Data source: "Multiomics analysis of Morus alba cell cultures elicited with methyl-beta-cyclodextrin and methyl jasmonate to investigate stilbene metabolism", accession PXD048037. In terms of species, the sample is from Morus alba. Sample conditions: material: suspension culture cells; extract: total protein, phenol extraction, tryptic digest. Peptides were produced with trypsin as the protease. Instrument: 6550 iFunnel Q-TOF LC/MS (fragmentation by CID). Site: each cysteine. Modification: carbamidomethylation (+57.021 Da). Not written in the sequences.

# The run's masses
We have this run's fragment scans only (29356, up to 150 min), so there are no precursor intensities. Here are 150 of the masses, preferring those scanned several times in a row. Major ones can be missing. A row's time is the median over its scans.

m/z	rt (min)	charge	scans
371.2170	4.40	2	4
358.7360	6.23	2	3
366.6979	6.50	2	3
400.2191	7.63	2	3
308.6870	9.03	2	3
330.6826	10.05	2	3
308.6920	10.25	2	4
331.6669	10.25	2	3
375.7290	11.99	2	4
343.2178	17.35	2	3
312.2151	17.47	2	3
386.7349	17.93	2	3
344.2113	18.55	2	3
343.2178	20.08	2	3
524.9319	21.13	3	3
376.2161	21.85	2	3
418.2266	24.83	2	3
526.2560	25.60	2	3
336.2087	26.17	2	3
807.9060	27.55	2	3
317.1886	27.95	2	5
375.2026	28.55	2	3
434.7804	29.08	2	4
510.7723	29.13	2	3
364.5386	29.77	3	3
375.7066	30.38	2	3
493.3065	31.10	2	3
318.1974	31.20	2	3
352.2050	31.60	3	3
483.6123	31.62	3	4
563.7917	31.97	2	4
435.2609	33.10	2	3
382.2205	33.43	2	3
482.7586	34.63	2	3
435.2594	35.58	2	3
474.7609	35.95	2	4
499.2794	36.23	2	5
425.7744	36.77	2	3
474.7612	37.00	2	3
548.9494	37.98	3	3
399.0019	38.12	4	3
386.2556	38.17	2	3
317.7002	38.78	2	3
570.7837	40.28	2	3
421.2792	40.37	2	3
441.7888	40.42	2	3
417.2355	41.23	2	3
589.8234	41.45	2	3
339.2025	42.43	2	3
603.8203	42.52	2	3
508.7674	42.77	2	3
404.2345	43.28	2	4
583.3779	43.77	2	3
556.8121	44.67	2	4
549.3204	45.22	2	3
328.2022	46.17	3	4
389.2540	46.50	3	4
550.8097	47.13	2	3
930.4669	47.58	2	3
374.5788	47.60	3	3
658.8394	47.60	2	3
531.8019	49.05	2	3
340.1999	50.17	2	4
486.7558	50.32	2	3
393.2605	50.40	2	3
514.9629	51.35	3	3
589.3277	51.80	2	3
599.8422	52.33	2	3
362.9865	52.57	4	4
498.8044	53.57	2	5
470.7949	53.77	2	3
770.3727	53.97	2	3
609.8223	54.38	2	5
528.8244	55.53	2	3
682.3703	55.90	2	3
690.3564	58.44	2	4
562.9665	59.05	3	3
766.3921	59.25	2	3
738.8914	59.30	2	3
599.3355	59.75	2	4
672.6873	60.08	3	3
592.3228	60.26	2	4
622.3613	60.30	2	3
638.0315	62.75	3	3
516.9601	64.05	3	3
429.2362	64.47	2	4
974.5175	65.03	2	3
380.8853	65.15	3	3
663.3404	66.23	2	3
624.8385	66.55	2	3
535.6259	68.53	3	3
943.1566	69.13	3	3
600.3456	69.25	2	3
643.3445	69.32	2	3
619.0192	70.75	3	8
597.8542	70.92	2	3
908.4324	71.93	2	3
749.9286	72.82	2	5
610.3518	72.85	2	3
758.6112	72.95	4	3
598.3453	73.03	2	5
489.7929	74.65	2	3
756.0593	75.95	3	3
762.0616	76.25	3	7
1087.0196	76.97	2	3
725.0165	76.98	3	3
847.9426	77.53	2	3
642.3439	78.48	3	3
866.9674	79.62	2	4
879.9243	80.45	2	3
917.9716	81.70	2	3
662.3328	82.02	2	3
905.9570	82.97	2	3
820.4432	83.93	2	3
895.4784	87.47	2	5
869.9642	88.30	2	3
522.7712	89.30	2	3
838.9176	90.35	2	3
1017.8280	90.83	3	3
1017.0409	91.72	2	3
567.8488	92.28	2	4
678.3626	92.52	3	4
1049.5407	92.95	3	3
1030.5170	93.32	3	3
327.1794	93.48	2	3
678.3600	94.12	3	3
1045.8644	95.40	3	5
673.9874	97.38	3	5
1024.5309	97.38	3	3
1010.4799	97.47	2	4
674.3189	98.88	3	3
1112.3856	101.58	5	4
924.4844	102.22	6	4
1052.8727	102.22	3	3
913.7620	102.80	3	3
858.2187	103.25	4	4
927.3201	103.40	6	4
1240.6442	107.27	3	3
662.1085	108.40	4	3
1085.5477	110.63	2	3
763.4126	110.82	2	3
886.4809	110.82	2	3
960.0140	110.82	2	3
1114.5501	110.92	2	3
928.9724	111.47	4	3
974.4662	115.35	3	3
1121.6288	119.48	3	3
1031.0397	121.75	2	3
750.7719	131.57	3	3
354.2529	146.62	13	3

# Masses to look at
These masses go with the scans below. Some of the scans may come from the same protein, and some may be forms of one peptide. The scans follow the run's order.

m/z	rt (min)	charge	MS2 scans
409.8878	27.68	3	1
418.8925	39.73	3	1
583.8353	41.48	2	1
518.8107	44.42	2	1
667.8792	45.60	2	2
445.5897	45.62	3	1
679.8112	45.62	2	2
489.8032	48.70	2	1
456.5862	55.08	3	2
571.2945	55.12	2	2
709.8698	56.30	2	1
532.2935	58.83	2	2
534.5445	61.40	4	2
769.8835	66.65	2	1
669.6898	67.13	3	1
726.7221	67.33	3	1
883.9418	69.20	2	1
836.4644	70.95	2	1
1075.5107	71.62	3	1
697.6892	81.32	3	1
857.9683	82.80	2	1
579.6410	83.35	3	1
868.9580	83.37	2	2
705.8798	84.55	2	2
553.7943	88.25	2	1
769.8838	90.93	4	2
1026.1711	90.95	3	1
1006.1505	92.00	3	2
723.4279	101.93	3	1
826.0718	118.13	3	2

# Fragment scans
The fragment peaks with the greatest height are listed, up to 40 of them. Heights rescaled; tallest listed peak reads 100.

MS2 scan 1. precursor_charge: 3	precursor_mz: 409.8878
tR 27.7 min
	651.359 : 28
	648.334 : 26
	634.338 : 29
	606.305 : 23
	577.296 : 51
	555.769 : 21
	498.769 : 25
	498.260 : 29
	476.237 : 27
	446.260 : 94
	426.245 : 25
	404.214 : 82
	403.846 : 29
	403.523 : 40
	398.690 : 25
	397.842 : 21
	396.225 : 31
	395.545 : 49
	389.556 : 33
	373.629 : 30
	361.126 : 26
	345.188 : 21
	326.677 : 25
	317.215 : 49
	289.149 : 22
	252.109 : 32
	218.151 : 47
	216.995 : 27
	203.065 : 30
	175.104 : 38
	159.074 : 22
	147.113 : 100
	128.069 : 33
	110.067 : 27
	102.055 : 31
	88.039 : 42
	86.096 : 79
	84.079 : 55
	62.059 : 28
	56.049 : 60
Peak assignments: 84.08: immonium K-NH3, 86.10: immonium L/I, 102.06: immonium E, 147.11: y(1)+, 159.07: b(2)+, 218.15: y(2)+, 289.15: y(5)++, 317.22: y(3)+, 404.21: parent-NH3+++, 446.26: y(4)+, 577.30: y(5)+, 634.34: b(6)-NH3+, 648.33: y(6)+, 651.36: b(6)+
Proposed sequence: SAHIK[Carbamyl]AMEVAK [fairly confident]

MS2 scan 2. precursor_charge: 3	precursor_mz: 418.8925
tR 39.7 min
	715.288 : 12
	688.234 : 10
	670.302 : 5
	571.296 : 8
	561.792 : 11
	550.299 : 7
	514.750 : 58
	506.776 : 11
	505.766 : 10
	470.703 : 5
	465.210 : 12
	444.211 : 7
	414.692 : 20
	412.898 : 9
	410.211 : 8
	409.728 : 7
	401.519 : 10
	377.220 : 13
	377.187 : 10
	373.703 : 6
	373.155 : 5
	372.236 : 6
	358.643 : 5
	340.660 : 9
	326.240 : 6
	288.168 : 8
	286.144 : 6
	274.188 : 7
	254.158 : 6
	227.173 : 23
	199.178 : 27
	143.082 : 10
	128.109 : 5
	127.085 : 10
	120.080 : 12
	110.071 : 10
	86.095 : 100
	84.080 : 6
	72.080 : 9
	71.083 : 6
Peak assignments: 72.08: immonium V, 86.10: immonium L/I, 110.07: immonium H, 199.18: a(2)+, 227.17: b(2)+, 326.24: b(3)+, 414.69: y(7)++, 465.21: y(8)++, 514.75: y(9)++, 571.30: y(10)++, 715.29: y(6)+
Proposed sequence: LLVTLGEHGCR [confident]

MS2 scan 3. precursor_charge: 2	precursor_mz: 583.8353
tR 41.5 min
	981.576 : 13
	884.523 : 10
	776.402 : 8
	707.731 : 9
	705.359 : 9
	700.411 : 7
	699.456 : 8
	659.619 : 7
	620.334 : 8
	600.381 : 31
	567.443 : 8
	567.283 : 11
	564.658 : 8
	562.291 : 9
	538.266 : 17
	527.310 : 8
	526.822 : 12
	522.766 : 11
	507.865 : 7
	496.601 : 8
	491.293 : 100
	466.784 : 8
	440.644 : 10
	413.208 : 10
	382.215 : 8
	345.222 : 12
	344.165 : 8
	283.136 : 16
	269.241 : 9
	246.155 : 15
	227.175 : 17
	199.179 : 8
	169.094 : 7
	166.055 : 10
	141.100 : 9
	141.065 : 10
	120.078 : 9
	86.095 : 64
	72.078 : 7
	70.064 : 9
Peak assignments: 70.06: immonium P, 72.08: immonium V, 86.10: immonium L/I, 141.10: int AP-CO, 169.09: int AP, 246.16: y(2)+, 283.14: b(4)+, 345.22: y(3)+, 491.29: y(10)++, 526.82: y(11)++, 567.28: b(7)+, 600.38: y(6)+, 699.46: y(7)+, 884.52: y(9)+, 981.58: y(10)+
Proposed sequence: GGAPANVAIAVAR [confident]

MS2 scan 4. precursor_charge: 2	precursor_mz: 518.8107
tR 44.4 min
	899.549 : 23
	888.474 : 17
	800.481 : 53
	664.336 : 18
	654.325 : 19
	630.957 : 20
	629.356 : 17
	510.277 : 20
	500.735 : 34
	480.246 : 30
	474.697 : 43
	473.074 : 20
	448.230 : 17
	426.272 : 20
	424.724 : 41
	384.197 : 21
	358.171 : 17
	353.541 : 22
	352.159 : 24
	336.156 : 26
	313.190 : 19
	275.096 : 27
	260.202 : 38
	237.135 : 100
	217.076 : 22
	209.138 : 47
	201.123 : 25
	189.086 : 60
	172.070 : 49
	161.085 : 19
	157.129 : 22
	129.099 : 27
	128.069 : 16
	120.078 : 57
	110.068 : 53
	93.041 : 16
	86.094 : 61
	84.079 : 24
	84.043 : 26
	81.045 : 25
Peak assignments: 84.08: immonium K-NH3, 86.09: immonium L/I, 110.07: immonium H, 209.14: a(2)+, 237.14: b(2)+, 352.16: b(3)+, 800.48: y(8)+, 899.55: y(9)+
Proposed sequence: HVDGALLALK [fairly confident]

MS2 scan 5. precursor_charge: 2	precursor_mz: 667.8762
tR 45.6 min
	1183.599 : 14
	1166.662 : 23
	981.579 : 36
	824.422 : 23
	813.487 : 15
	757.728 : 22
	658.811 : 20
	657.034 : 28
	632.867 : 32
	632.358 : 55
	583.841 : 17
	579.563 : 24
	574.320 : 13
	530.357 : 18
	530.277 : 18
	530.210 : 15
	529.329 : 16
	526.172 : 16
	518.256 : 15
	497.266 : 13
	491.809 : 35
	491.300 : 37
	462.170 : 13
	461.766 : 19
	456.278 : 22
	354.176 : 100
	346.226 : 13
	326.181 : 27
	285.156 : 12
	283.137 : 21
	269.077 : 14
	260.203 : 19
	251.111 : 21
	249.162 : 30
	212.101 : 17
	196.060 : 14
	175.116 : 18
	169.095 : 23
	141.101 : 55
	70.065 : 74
Peak assignments: 70.07: immonium P, 141.10: a(2)+, 169.10: b(2)+, 175.12: y(1)+, 212.10: int PGG, 283.14: b(4)+, 285.16: int ANV, 326.18: a(5)+, 354.18: b(5)+, 491.30: y(10)++, 583.84: y(13)++, 632.36: y(14)++, 813.49: y(8)+, 981.58: y(10)+, 1166.66: y(13)+
Proposed sequence: APGGAPANVAIAVAR [fairly confident]

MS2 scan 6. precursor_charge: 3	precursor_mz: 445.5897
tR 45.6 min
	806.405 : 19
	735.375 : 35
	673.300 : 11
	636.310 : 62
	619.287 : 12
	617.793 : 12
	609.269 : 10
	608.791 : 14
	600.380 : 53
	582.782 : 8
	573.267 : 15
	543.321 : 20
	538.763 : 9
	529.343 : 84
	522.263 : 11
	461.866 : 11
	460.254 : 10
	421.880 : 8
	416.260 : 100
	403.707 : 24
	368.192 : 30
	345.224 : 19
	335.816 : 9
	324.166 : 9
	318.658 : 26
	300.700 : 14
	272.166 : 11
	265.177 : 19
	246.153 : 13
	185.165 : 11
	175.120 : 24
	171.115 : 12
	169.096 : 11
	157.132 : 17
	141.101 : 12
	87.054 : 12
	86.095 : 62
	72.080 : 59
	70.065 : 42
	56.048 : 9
Compared with scan 3, the neutral mass is about 168.09 Da heavier. Recurring here: scan 3's y(2)+, y(3)+ and y(6)+. Moved by the same mass: that scan's b(7)+ to 735.38 (b(9)+ here).
Peak assignments: 70.07: immonium P, 72.08: immonium V, 86.10: immonium L/I, 87.05: immonium N, 141.10: a(2)+, 169.10: b(2)+, 175.12: y(1)+, 246.15: y(2)+, 265.18: y(5)++, 300.70: y(6)++, 345.22: y(3)+, 416.26: y(4)+, 522.26: b(7)+, 529.34: y(5)+, 600.38: y(6)+, 619.29: b(8)-NH3+, 636.31: b(8)+, 735.38: b(9)+, 806.41: b(10)+
Proposed sequence: APGGAPANVAIAVAR [confident]

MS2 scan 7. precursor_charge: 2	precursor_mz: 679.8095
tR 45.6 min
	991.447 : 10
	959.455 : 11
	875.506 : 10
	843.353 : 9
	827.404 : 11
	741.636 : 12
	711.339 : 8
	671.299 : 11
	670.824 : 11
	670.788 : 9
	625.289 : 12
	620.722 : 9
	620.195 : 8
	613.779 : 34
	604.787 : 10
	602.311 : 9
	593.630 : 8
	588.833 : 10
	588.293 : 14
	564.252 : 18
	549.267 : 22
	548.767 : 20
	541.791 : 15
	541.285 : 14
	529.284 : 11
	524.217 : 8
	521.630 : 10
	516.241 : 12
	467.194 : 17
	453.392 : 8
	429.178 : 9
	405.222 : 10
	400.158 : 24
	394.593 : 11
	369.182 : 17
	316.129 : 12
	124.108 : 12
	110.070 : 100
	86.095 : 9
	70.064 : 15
Peak assignments: 110.07: immonium H, 369.18: y(3)+, 400.16: b(3)+, 548.77: y(10)++, 549.27: y(10)++ 13C, 564.25: b(10)++, 604.79: b(11)-H2O++, 613.78: b(11)++, 670.79: parent-H2O++, 671.30: parent-NH3++, 843.35: b(8)+, 959.46: y(9)+
Proposed sequence: DFHGSVEAFHVN [confident]

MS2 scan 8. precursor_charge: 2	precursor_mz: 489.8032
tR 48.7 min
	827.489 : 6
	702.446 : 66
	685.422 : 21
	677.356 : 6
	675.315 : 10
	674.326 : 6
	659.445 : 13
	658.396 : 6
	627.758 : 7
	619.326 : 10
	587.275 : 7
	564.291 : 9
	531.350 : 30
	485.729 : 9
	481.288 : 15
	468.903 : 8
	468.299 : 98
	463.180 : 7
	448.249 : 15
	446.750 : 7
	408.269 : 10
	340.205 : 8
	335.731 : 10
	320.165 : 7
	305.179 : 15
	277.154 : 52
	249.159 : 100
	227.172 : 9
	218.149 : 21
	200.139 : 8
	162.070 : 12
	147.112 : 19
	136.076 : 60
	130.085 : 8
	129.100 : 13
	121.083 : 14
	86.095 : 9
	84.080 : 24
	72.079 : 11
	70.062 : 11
Peak assignments: 84.08: immonium K-NH3, 86.10: immonium L/I, 129.10: y(1)-H2O+, 130.09: y(1)-NH3+, 136.08: immonium Y, 147.11: y(1)+, 200.14: y(2)-H2O+, 218.15: y(2)+, 227.17: int LL, 249.16: a(2)+, 277.15: b(2)+, 305.18: y(3)+, 408.27: y(7)++, 448.25: b(3)+, 481.29: parent-NH3++, 531.35: y(5)+, 685.42: y(6)-NH3+, 702.45: y(6)+
Proposed sequence: YIK[Carbamyl]LLSAK [fairly confident]

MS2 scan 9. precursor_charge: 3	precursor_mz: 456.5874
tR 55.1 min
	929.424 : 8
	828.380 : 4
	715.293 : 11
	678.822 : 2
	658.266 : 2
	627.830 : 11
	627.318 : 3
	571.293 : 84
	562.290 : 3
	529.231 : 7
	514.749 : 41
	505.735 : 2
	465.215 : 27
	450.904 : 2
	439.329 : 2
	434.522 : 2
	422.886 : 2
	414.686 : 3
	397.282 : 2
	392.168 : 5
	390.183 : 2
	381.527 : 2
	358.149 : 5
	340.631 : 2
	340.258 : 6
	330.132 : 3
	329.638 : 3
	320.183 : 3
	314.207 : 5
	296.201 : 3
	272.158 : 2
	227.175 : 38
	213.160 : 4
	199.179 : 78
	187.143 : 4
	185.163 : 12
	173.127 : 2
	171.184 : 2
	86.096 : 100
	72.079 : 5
Compared with scan 2, this peptide measures about 113.08 Da heavier. Shared peaks include scan 2's b(2)+, y(6)+, y(7)++, y(8)++, y(9)++ and y(10)++. Shifted by that mass: that scan's b(3)+ to 439.33 (b(4)+ here).
Peak assignments: 72.08: immonium V, 86.10: immonium L/I, 185.16: int LV-CO, 199.18: a(2)+, 213.16: int LV, 227.18: b(2)+, 272.16: int TLG, 314.21: int LVT, 329.64: y(5)++, 340.26: b(3)+, 358.15: y(6)++, 392.17: y(3)+, 414.69: y(7)++, 439.33: b(4)+, 450.90: parent-NH3+++, 465.22: y(8)++, 514.75: y(9)++, 529.23: y(4)+, 562.29: y(10)-H2O++, 571.29: y(10)++, 627.83: y(11)++, 658.27: y(5)+, 715.29: y(6)+, 828.38: y(7)+, 929.42: y(8)+
Proposed sequence: LLLVTLGEHGCR [confident]

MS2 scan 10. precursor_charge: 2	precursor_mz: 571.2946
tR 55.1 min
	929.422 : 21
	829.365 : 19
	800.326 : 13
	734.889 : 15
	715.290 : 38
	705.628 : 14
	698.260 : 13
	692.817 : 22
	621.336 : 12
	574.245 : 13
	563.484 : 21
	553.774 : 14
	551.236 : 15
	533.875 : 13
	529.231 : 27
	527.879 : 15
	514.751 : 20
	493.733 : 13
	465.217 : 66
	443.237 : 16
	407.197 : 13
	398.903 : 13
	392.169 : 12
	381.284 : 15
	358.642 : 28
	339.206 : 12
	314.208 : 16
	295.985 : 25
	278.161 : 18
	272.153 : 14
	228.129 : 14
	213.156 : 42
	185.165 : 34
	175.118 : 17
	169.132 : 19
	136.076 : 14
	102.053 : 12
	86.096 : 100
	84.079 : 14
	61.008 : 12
Relative to scan 2, the neutral mass is about 113.08 Da lighter. The peaks in common include scan 2's y(6)+, y(8)++ and y(9)++. Shifted by that mass: scan 2's b(3)+ to 213.16 (b(2)+ here).
Peak assignments: 86.10: immonium L/I, 175.12: y(1)+, 185.17: a(2)+, 213.16: b(2)+, 314.21: b(3)+, 392.17: y(3)+, 465.22: y(8)++, 514.75: y(9)++, 529.23: y(4)+, 698.26: y(6)-NH3+, 715.29: y(6)+, 929.42: y(8)+
Proposed sequence: LVTLGEHGCR [confident]

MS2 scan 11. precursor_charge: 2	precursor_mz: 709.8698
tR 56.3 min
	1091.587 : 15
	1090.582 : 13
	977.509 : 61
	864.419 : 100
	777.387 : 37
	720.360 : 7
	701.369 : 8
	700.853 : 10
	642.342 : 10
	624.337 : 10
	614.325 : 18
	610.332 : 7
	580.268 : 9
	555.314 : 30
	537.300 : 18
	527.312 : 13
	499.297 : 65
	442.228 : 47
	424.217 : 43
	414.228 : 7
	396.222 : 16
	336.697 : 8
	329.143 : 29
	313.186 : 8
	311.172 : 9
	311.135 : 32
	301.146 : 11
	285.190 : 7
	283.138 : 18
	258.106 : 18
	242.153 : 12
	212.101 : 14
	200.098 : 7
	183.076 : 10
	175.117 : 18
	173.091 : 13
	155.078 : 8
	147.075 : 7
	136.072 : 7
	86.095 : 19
Peak assignments: 86.10: immonium L/I, 173.09: a(2)+, 175.12: y(1)+, 183.08: b(2)-H2O+, 212.10: int PN, 258.11: b(3)+, 311.14: b(4)-H2O+, 313.19: int AGAL, 329.14: b(4)+, 424.22: b(5)-H2O+, 442.23: b(5)+, 499.30: y(4)+, 537.30: b(6)-H2O+, 555.31: b(6)+, 614.33: y(5)+, 624.34: b(7)-H2O+, 642.34: b(7)+, 700.85: parent-H2O++, 777.39: y(6)+, 864.42: y(7)+, 977.51: y(8)+, 1090.58: y(9)+, 1091.59: y(9)+ 13C
Proposed sequence: EAGALLSYDPNLR [confident]

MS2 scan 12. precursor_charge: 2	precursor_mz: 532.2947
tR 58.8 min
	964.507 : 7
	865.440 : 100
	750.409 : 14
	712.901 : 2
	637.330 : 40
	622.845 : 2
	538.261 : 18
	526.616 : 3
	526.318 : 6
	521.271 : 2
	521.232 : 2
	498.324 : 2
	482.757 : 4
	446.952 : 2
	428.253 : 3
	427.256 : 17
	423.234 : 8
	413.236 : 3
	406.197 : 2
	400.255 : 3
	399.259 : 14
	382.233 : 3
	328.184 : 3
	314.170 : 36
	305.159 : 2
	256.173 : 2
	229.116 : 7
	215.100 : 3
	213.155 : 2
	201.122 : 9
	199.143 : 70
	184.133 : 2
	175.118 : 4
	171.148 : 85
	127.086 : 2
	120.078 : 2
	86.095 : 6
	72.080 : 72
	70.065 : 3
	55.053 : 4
Peak assignments: 72.08: immonium V, 86.10: immonium L/I, 120.08: immonium F, 171.15: a(2)+, 175.12: y(1)+, 199.14: b(2)+, 201.12: int DI-CO, 215.10: int VD, 229.12: int DI, 305.16: y(2)-NH3+, 314.17: b(3)+, 328.18: int VDI, 399.26: a(4)+, 423.23: y(3)+, 427.26: b(4)+, 482.76: y(8)++, 498.32: a(5)+, 521.23: y(4)-NH3+, 526.32: b(5)+, 538.26: y(4)+, 637.33: y(5)+, 750.41: y(6)+, 865.44: y(7)+, 964.51: y(8)+
Proposed sequence: VVDIVDTFR [confident]

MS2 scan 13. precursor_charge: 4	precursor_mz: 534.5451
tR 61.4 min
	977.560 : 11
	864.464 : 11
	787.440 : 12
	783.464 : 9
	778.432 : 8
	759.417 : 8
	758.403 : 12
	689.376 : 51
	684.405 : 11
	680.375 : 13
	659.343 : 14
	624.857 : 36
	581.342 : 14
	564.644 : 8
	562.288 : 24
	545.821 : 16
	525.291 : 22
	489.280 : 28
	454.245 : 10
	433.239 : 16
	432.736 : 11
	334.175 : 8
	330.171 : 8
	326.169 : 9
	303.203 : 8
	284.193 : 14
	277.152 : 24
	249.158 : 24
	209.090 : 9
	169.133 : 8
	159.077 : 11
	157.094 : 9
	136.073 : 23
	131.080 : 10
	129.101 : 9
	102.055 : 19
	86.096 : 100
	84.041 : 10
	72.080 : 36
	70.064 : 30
Peak assignments: 70.06: immonium P, 72.08: immonium V, 86.10: immonium L/I, 102.06: immonium E, 129.10: y(1)-H2O+, 131.08: int SA-CO, 136.07: immonium Y, 159.08: int SA, 249.16: a(2)+, 277.15: b(2)+, 326.17: int VEP, 334.18: b(3)+, 432.74: y(9)++, 433.24: b(4)+, 489.28: y(10)++, 525.29: y(16)+++, 545.82: y(11)++, 562.29: b(5)+, 581.34: y(12)++, 624.86: y(13)++, 659.34: b(6)+, 680.38: y(14)-H2O++, 689.38: y(14)++, 758.40: b(7)+, 778.43: y(16)-H2O++, 787.44: y(16)++, 864.46: y(9)+, 977.56: y(10)+
Proposed sequence: LYGVEPVESAILSGGKPGPHK [confident]

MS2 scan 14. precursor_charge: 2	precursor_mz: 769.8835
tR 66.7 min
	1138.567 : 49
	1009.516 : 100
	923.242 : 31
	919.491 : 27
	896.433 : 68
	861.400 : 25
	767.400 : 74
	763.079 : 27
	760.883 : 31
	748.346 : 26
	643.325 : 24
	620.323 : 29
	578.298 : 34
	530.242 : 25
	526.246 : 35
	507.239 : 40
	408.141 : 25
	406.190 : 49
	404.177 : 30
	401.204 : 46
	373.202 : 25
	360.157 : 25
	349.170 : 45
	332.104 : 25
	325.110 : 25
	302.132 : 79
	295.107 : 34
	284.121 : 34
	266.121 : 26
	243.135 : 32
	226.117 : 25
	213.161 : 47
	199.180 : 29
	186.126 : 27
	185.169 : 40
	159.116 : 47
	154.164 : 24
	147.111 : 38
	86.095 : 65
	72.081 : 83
Peak assignments: 72.08: immonium V, 86.10: immonium L/I, 147.11: y(1)+, 243.14: int EL, 284.12: b(3)-H2O+, 302.13: b(3)+, 349.17: y(3)+, 401.20: b(4)+, 406.19: y(4)+, 507.24: y(5)+, 530.24: b(5)+, 620.32: y(6)+, 643.33: b(6)+, 760.88: parent-H2O++, 767.40: y(7)+, 896.43: y(8)+, 1009.52: y(9)+, 1138.57: y(10)+
Proposed sequence: VSDVELEFLTGSDK [confident]

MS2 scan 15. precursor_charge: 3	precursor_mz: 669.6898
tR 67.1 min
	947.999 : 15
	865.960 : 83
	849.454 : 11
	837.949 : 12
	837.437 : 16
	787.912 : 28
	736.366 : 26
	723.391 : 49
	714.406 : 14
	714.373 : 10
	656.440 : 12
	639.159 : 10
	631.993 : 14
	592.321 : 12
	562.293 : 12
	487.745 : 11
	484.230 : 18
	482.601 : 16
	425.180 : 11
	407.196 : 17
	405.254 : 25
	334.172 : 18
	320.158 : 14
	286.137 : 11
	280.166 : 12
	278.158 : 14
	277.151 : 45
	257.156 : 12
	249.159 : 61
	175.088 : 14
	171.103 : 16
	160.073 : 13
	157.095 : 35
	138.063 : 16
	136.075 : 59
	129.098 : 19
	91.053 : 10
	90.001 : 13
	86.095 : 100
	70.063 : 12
Against scan 13, this peptide measures about 128.10 Da lighter. The peaks in common include scan 13's b(2)+, b(3)+ and b(5)+. Shifted by that mass, divided by the ion's charge: that scan's y(9)+ to 736.37 (y(8)+ here), y(10)+ to 849.45 (y(9)+ here), y(16)++ to 723.39 (y(15)++ here).
Peak assignments: 70.06: immonium P, 86.10: immonium L/I, 136.08: immonium Y, 157.10: int GV, 249.16: a(2)+, 277.15: b(2)+, 286.14: int GVE, 320.16: int YGV, 334.17: b(3)+, 407.20: y(4)+, 562.29: b(5)+, 592.32: y(6)+, 631.99: y(19)+++, 714.37: y(15)-H2O++, 723.39: y(15)++, 736.37: y(8)+, 787.91: y(16)++, 837.44: y(17)++, 849.45: y(9)+, 865.96: y(18)++
Proposed sequence: LYGVEPVESAILSGGKPGPH [fairly confident]

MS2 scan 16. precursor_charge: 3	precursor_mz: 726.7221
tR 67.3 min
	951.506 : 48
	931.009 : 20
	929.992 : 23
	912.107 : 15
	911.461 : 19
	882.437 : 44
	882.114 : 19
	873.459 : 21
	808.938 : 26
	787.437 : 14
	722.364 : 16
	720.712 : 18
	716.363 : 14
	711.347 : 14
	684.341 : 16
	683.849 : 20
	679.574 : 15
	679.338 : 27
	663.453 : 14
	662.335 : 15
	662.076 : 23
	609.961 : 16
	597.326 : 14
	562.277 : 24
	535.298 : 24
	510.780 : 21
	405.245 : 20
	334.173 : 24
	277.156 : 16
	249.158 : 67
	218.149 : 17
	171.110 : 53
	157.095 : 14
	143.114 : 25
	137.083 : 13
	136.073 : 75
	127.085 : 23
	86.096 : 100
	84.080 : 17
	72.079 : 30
Peak assignments: 72.08: immonium V, 84.08: immonium K-NH3, 86.10: immonium L/I, 136.07: immonium Y, 157.10: int GV, 249.16: a(2)+, 277.16: b(2)+, 334.17: b(3)+, 510.78: y(10)++, 535.30: y(5)+, 562.28: b(5)+, 597.33: int PVESAI, 720.71: parent-H2O+++, 808.94: y(16)++, 873.46: y(17)++, 951.51: y(19)++
Proposed sequence: LYGVEPVESAILSGGK[Carbamyl]PGPHK [doubtful]

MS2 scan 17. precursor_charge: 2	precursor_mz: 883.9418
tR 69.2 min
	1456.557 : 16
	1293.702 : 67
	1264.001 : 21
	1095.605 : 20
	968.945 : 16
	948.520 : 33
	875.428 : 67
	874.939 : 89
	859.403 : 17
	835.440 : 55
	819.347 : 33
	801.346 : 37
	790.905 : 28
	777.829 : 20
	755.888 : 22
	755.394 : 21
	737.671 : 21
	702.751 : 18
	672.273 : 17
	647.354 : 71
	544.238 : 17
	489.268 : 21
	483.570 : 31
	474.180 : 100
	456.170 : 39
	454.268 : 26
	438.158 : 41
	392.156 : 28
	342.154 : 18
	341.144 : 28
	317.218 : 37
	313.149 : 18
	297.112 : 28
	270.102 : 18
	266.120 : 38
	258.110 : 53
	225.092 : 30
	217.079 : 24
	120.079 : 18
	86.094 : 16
Peak assignments: 86.09: immonium L/I, 120.08: immonium F, 258.11: b(3)+, 317.22: y(3)+, 341.14: b(4)-H2O+, 456.17: b(5)-H2O+, 474.18: b(5)+, 647.35: y(11)++, 672.27: b(7)+, 755.39: y(13)++, 790.91: y(14)++, 801.35: b(8)-H2O+, 819.35: b(8)+, 835.44: y(7)+, 874.94: parent-H2O++, 875.43: parent-NH3++, 948.52: y(8)+, 1095.61: y(9)+, 1293.70: y(11)+
Proposed sequence: EGATDPTFIYFAHGLK [fairly confident]

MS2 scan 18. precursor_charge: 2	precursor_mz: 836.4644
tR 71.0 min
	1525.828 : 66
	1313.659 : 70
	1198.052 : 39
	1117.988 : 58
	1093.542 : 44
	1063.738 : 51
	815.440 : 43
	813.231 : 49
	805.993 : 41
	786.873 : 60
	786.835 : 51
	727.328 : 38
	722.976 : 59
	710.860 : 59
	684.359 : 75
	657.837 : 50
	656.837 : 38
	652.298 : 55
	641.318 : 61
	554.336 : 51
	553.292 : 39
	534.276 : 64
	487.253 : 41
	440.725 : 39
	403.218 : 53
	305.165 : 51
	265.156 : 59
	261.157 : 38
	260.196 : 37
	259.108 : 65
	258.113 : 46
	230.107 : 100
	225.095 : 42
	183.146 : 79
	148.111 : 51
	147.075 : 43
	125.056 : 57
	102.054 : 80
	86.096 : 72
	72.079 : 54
Peak assignments: 72.08: immonium V, 86.10: immonium L/I, 102.05: a(1)+, 258.11: b(2)+, 260.20: y(2)+, 553.29: b(5)-H2O+, 1313.66: b(11)+, 1525.83: b(13)+
Proposed sequence: EQILSIWDKAEVIK [tentative] or SAQVRAMVPTSGGAVIK [doubtful]

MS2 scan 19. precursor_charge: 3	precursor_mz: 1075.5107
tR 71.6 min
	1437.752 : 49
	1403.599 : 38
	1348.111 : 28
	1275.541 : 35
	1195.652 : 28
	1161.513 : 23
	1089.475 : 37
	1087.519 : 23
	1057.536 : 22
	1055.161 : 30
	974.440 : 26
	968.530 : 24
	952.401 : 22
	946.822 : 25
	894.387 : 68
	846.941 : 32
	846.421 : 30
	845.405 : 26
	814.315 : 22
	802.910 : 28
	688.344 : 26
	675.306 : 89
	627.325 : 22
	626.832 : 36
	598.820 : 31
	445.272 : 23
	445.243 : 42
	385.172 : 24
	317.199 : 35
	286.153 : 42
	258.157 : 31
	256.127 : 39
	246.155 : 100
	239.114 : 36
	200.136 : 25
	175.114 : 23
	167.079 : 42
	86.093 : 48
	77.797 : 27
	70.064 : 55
Peak assignments: 70.06: immonium P, 86.09: immonium L/I, 246.16: y(2)+, 256.13: int PSA, 258.16: a(2)+, 286.15: b(2)+, 385.17: int PSAE, 675.31: y(6)+, 845.41: y(8)+, 894.39: y(18)++, 968.53: b(9)+, 974.44: y(9)+, 1089.48: y(10)+, 1195.65: b(11)+, 1275.54: y(12)+, 1348.11: y(28)-NH3++, 1403.60: y(14)+, 1437.75: b(14)+
Proposed sequence: WVVQGAIDVNIGANPSAEGADADEAVDDQAAR [fairly confident]

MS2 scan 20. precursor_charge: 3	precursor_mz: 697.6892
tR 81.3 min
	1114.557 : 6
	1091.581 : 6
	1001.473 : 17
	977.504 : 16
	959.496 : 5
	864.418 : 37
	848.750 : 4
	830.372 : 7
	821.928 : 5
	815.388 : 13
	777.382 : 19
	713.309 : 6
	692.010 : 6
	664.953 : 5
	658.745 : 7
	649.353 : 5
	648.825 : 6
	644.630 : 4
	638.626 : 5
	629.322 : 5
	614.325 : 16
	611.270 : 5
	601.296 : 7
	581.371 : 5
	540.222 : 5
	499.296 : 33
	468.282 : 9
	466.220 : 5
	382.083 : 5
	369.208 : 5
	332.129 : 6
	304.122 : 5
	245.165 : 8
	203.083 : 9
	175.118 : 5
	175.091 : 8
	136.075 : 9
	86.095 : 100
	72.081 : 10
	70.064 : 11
Against scan 11, the neutral mass is about 672.32 Da heavier. The peaks in common include that scan's y(1)+, y(4)+, y(5)+, y(6)+, y(7)+ and y(8)+. Moved by the same mass: that scan's b(4)+ to 1001.47 (b(10)+ here), b(5)+ to 1114.56 (b(11)+ here).
Peak assignments: 70.06: immonium P, 72.08: immonium V, 86.10: immonium L/I, 136.08: immonium Y, 175.09: a(2)+, 175.12: y(1)+, 203.08: b(2)+, 332.13: b(3)+, 499.30: y(4)+, 614.33: y(5)+, 648.83: b(13)-H2O++, 692.01: parent-NH3+++, 777.38: y(6)+, 821.93: y(15)-H2O++, 864.42: y(7)+, 959.50: y(8)-H2O+, 977.50: y(8)+, 1001.47: b(10)+, 1114.56: b(11)+
Proposed sequence: AMEVAK[Carbamyl]EAGALLSYDPNLR [fairly confident]

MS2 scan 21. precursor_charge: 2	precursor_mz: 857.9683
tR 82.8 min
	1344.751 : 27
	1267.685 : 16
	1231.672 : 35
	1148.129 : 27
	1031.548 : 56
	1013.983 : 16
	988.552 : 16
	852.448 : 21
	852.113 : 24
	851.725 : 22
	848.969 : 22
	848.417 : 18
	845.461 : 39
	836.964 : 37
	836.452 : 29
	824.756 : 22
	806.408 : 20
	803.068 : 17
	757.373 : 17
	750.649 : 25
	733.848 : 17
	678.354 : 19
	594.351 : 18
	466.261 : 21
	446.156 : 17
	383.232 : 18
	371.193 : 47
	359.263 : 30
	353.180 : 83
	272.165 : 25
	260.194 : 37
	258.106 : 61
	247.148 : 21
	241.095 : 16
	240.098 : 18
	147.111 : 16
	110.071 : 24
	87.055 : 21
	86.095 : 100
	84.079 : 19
Peak assignments: 84.08: immonium K-NH3, 86.10: immonium L/I, 147.11: y(1)+, 240.10: b(2)-H2O+, 258.11: b(2)+, 260.19: y(2)+, 353.18: b(3)-H2O+, 359.26: y(3)+, 371.19: b(3)+, 466.26: b(4)-H2O+, 845.46: y(7)+, 848.97: parent-H2O++, 852.45: b(7)-H2O+, 1031.55: y(8)+, 1231.67: y(10)+, 1344.75: y(11)+
Proposed sequence: EQILSIWDK[Carbamyl]AEVIK [fairly confident]

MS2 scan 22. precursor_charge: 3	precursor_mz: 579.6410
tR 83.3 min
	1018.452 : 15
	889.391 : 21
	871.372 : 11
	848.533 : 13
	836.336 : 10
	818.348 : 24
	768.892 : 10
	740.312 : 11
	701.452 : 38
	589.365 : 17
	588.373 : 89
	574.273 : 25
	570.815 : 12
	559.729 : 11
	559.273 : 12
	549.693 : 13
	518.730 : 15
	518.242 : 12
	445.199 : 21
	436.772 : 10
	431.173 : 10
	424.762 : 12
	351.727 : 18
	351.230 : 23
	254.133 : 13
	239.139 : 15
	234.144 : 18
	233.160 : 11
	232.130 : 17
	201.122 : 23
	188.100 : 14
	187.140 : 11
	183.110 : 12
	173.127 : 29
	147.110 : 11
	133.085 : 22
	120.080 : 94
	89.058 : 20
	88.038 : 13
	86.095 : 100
Peak assignments: 86.10: immonium L/I, 88.04: immonium D, 120.08: immonium F, 147.11: y(1)+, 173.13: a(2)+, 183.11: b(2)-H2O+, 201.12: b(2)+, 234.14: y(2)+, 351.23: y(7)++, 424.76: y(8)++, 518.24: b(5)+, 588.37: y(6)+, 701.45: y(7)+, 768.89: y(16)++, 818.35: b(9)+, 848.53: y(8)+, 871.37: b(10)-H2O+, 889.39: b(10)+, 1018.45: b(11)-H2O+
Proposed sequence: TVDTTGAGDAFIGALLSK [fairly confident]

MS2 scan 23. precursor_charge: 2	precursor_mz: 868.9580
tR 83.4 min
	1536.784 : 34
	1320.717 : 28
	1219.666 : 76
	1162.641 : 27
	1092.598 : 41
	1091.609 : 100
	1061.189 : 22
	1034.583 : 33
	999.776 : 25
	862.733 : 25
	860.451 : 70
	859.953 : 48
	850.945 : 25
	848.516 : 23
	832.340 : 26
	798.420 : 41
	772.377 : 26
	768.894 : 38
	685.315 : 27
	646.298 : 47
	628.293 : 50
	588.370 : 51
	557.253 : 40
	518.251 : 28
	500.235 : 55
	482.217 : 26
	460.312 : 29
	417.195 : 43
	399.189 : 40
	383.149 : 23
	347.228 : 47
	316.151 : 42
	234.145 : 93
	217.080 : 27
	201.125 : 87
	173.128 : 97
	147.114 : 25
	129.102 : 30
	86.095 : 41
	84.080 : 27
The same neutral mass as scan 22, in a different charge state and at about the same time. Recurring here: scan 22's b(2)+, b(5)+, y(1)+, y(2)+, y(6)+, y(8)+ and y(16)++.
Peak assignments: 84.08: immonium K-NH3, 86.10: immonium L/I, 129.10: y(1)-H2O+, 147.11: y(1)+, 173.13: a(2)+, 201.13: b(2)+, 217.08: int DT, 234.15: y(2)+, 316.15: b(3)+, 347.23: y(3)+, 399.19: b(4)-H2O+, 417.20: b(4)+, 460.31: y(4)+, 500.24: b(5)-H2O+, 518.25: b(5)+, 557.25: b(6)-H2O+, 588.37: y(6)+, 628.29: b(7)-H2O+, 646.30: b(7)+, 685.32: b(8)-H2O+, 768.89: y(16)++, 848.52: y(8)+, 859.95: parent-H2O++, 860.45: parent-NH3++, 1034.58: y(10)+, 1091.61: y(11)+, 1162.64: y(12)+, 1219.67: y(13)+, 1320.72: y(14)+, 1536.78: y(16)+
Proposed sequence: TVDTTGAGDAFIGALLSK [confident]

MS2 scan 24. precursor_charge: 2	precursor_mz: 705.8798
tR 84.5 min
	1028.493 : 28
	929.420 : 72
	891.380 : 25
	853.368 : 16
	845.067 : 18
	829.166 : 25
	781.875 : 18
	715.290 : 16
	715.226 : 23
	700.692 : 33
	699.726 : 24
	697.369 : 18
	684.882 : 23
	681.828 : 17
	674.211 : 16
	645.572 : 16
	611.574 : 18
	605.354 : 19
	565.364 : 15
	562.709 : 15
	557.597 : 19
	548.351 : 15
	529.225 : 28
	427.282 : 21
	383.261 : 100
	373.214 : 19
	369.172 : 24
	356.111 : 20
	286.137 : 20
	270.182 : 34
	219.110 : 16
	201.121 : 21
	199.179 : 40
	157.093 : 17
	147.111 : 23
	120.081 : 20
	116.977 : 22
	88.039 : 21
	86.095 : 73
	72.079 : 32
Peak assignments: 72.08: immonium V, 86.10: immonium L/I, 157.09: b(1)+, 201.12: int VT, 270.18: b(2)+, 383.26: b(3)+, 529.23: y(4)+, 565.36: b(5)-H2O+, 697.37: parent-NH3++, 715.29: y(6)+, 929.42: y(8)+, 1028.49: y(9)+
Proposed sequence: [Carbamyl]-LLLVTLGEHGCR [tentative]

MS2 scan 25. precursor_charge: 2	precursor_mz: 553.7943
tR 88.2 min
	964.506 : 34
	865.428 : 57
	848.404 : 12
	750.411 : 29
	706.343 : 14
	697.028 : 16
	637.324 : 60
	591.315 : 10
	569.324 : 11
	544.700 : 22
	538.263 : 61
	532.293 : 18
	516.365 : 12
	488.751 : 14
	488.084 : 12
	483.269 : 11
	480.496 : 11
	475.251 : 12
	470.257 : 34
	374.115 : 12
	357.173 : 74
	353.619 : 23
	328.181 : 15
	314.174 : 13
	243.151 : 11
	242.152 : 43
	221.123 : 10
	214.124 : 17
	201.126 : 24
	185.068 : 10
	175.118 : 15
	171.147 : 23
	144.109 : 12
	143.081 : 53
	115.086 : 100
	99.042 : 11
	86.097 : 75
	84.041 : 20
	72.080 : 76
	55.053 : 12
Against scan 12, the neutral mass is about 43.00 Da heavier. Shared peaks include scan 12's y(1)+, y(4)+, y(5)+, y(6)+, y(7)+ and y(8)+. Shifted by that mass: that scan's b(3)+ to 357.17, b(4)+ to 470.26, b(5)+ to 569.32.
Peak assignments: 72.08: immonium V, 86.10: immonium L/I, 115.09: a(1)+, 143.08: b(1)+, 175.12: y(1)+, 242.15: b(2)+, 357.17: b(3)+, 470.26: b(4)+, 538.26: y(4)+, 569.32: b(5)+, 637.32: y(5)+, 750.41: y(6)+, 848.40: y(7)-NH3+, 865.43: y(7)+, 964.51: y(8)+
Proposed sequence: [Carbamyl]-VVDIVDTFR [fairly confident]

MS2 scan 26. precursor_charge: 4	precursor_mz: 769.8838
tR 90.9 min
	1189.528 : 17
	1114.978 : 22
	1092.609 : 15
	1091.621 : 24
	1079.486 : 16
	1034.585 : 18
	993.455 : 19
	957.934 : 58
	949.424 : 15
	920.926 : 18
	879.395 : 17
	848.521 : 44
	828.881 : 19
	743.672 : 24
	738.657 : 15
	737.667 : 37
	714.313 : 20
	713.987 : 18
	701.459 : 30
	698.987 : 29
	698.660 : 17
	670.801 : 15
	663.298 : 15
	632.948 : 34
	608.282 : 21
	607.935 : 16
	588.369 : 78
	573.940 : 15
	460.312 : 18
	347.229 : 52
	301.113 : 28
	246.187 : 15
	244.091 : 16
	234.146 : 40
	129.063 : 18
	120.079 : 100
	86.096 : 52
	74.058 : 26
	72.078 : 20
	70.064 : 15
Relative to scan 23, the neutral mass is about 1339.60 Da heavier. The peaks in common include scan 23's y(2)+, y(3)+, y(4)+, y(6)+, y(8)+, y(10)+ and y(11)+.
Peak assignments: 72.08: immonium V, 86.10: immonium L/I, 120.08: immonium F, 234.15: y(2)+, 244.09: int AGD, 301.11: int GAGD, 347.23: y(3)+, 460.31: y(4)+, 588.37: y(6)+, 670.80: b(12)++, 701.46: y(7)+, 743.67: b(22)+++, 848.52: y(8)+, 920.93: b(17)-NH3++, 949.42: b(18)-NH3++, 957.93: b(18)++, 993.46: b(19)++, 1034.59: y(10)+, 1079.49: b(21)++, 1091.62: y(11)+, 1114.98: b(22)++
Proposed sequence: DFHGSVEAFHVNTVDTTGAGDAFIGALLSK [fairly confident]

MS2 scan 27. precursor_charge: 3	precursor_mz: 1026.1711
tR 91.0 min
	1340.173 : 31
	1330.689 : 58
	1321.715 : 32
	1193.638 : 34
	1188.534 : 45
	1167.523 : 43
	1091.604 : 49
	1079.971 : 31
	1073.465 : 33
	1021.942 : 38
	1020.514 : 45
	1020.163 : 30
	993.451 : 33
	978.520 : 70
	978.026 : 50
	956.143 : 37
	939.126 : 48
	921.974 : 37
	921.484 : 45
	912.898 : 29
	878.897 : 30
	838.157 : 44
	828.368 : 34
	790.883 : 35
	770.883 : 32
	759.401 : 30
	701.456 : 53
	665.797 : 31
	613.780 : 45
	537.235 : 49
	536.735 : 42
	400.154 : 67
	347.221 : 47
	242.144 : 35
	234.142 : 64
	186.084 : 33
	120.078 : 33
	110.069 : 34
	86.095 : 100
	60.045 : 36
Same neutral mass as scan 26, at another charge and at about the same time. Recurring here: that scan's b(19)++, y(2)+, y(7)+ and y(11)+.
Peak assignments: 60.05: immonium S, 86.10: immonium L/I, 110.07: immonium H, 120.08: immonium F, 186.08: int GAG, 234.14: y(2)+, 400.15: b(3)+, 613.78: b(11)++, 701.46: y(7)+, 828.37: b(15)++, 878.90: b(16)++, 993.45: b(19)++, 1020.16: parent-H2O+++, 1020.51: parent-NH3+++, 1091.60: y(11)+, 1188.53: b(23)++, 1330.69: y(27)-NH3++
Proposed sequence: DFHGSVEAFHVNTVDTTGAGDAFIGALLSK [tentative]

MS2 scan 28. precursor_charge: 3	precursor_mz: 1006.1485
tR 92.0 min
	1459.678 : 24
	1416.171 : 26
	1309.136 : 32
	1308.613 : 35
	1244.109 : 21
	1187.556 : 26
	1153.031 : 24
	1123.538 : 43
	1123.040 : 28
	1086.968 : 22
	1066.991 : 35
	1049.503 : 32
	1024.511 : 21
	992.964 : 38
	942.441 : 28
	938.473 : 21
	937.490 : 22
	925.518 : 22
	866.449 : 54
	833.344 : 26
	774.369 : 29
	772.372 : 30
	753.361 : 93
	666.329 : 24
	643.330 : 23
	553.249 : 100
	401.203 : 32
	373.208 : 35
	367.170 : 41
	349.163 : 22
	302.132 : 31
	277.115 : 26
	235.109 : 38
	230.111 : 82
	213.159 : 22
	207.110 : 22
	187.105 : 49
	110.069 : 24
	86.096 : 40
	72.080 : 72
Relative to scan 14, the neutral mass is about 1477.67 Da heavier. Recurring here: that scan's b(3)+, b(4)+ and b(6)+.
Peak assignments: 72.08: immonium V, 86.10: immonium L/I, 110.07: immonium H, 187.11: b(2)+, 230.11: y(2)+, 277.12: int EF, 302.13: b(3)+, 349.16: y(3)-H2O+, 367.17: y(3)+, 373.21: a(4)+, 401.20: b(4)+, 553.25: y(4)+, 643.33: b(6)+, 666.33: y(5)+, 753.36: y(6)+, 772.37: b(7)+, 866.45: y(7)+, 937.49: y(8)+, 942.44: y(17)++, 992.96: y(18)++, 1024.51: y(9)+, 1049.50: y(19)++, 1066.99: b(20)-H2O++, 1123.04: y(20)++, 1123.54: b(21)-H2O++, 1187.56: y(21)++, 1244.11: y(22)++, 1308.61: y(23)++
Proposed sequence: VSDVELEFLTGSDKIDDESALSLWHPN [confident]

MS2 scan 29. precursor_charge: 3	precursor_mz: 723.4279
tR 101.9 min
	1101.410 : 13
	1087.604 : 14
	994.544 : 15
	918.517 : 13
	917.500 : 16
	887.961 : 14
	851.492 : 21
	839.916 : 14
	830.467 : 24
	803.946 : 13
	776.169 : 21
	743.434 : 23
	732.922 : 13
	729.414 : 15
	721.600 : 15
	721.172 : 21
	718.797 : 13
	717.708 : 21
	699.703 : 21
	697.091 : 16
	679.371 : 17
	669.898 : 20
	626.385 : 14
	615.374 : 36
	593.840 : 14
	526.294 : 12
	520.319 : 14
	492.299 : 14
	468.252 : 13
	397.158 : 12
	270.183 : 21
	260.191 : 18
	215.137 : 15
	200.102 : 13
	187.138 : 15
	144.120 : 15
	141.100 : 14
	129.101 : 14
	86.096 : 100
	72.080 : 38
Peak assignments: 72.08: immonium V, 86.10: immonium L/I, 129.10: y(1)-H2O+, 200.10: int GAA, 215.14: b(2)+, 260.19: y(2)+, 593.84: y(14)++, 615.37: y(7)+, 626.39: b(12)++, 669.90: b(13)++, 732.92: b(15)-H2O++, 743.43: y(9)+, 803.95: b(17)-H2O++, 830.47: y(10)+, 851.49: b(8)-H2O+, 917.50: y(11)+, 1087.60: y(13)+
Proposed sequence: TLALK[Carbamyl]EGLLVGISSGAAAAAAIK [tentative]

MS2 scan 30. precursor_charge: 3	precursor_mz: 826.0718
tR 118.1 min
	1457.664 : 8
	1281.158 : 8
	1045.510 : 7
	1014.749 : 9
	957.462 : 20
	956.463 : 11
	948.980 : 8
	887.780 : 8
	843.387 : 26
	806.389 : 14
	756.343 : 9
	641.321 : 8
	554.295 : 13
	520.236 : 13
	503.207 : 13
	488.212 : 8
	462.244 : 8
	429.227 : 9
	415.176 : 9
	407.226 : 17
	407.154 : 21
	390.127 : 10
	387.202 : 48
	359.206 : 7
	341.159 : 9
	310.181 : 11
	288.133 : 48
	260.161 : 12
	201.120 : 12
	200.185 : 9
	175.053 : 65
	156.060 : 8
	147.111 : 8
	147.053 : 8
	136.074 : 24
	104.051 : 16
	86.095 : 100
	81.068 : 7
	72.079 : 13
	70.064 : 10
Peak assignments: 70.06: immonium P, 72.08: immonium V, 86.10: immonium L/I, 104.05: immonium M, 136.07: immonium Y, 147.11: y(1)+, 175.05: b(1)+, 201.12: int LS, 288.13: b(2)+, 310.18: y(2)+, 359.21: a(3)+, 387.20: b(3)+, 407.15: int YQD, 407.23: y(3)+, 415.18: int GDEL, 429.23: int DLLS, 520.24: int YQDL, 554.30: y(4)+, 641.32: y(5)+, 756.34: y(6)+, 843.39: y(7)+, 956.46: y(8)+, 1045.51: y(18)++, 1457.66: y(13)+
Proposed sequence: [Carbamyl]-MLVYQDLLSGDELLSDSFPYK [fairly confident]

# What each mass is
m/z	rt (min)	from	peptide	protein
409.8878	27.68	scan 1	SAHIK[Carbamyl]AMEVAK	fructokinase (W9RP12)
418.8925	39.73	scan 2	LLVTLGEHGCR	fructokinase (W9RP12)
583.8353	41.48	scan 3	GGAPANVAIAVAR	fructokinase (W9RP12)
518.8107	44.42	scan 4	HVDGALLALK	Uncharacterized RNA-binding protein (W9S9W6)
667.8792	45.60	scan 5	APGGAPANVAIAVAR	fructokinase (W9RP12)
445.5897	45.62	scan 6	APGGAPANVAIAVAR	fructokinase (W9RP12)
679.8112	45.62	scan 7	DFHGSVEAFHVN	fructokinase (W9RP12)
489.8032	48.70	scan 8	YIK[Carbamyl]LLSAK	Translationally-controlled tumor protein homolog (W9RVE9)
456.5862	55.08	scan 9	LLLVTLGEHGCR	fructokinase (W9RP12)
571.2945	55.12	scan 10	LVTLGEHGCR	fructokinase (W9RP12)
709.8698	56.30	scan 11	EAGALLSYDPNLR	fructokinase (W9RP12)
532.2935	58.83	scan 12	VVDIVDTFR	Translationally-controlled tumor protein homolog (W9RVE9)
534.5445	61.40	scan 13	LYGVEPVESAILSGGKPGPHK	Cysteine synthase (W9QVD8)
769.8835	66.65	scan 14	VSDVELEFLTGSDK	fructokinase (W9RP12)
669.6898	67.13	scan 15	LYGVEPVESAILSGGKPGPH	Cysteine synthase (W9QVD8)
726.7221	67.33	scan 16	LYGVEPVESAILSGGK[Carbamyl]PGPHK (only a guess)	Cysteine synthase (W9QVD8), if the peptide is right
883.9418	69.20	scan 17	EGATDPTFIYFAHGLK	Translationally-controlled tumor protein homolog (W9RVE9)
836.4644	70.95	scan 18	EQILSIWDKAEVIK (only a guess)	fructokinase (W9RP12), if the peptide is right
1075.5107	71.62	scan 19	WVVQGAIDVNIGANPSAEGADADEAVDDQAAR	Translationally-controlled tumor protein homolog (W9RVE9)
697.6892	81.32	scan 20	AMEVAK[Carbamyl]EAGALLSYDPNLR	fructokinase (W9RP12)
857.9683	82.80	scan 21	EQILSIWDK[Carbamyl]AEVIK	fructokinase (W9RP12)
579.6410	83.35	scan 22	TVDTTGAGDAFIGALLSK	fructokinase (W9RP12)
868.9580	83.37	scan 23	TVDTTGAGDAFIGALLSK	fructokinase (W9RP12)
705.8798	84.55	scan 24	[Carbamyl]-LLLVTLGEHGCR (only a guess)	fructokinase (W9RP12), if the peptide is right
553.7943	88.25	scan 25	[Carbamyl]-VVDIVDTFR	Translationally-controlled tumor protein homolog (W9RVE9)
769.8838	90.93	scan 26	DFHGSVEAFHVNTVDTTGAGDAFIGALLSK	fructokinase (W9RP12)
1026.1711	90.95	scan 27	DFHGSVEAFHVNTVDTTGAGDAFIGALLSK (uncertain)	fructokinase (W9RP12), if the peptide is right
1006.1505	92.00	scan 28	VSDVELEFLTGSDKIDDESALSLWHPN	fructokinase (W9RP12)
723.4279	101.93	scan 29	TLALK[Carbamyl]EGLLVGISSGAAAAAAIK (only a guess)	Cysteine synthase (W9QVD8), if the peptide is right
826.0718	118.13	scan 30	[Carbamyl]-MLVYQDLLSGDELLSDSFPYK	Translationally-controlled tumor protein homolog (W9RVE9)

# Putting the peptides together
- Scans 1, 2, 3, 5, 6, 7, 9, 10, 11, 14, 20, 21, 22, 23, 26 and 28: 14 peptides of fructokinase (L484_003616, W9RP12, Morus notabilis). These scans cover residues 42-56, 155-178, 190-230, 233-244 and 249-278 of its 330 residues. Scans 18, 24 and 27 may belong here too.
- Scans 8, 12, 17, 19, 25 and 30: 5 peptides of Translationally-controlled tumor protein homolog (L484_023512, W9RVE9, Morus notabilis). These scans cover residues 1-21, 35-75, 94-101 and 149-164 of its 168 residues.
- Scans 13 and 15: 2 peptides of Cysteine synthase (L484_006184, W9QVD8, Morus notabilis). These scans cover residues 205-225 of its 325 residues. Scans 16 and 29 may belong here too.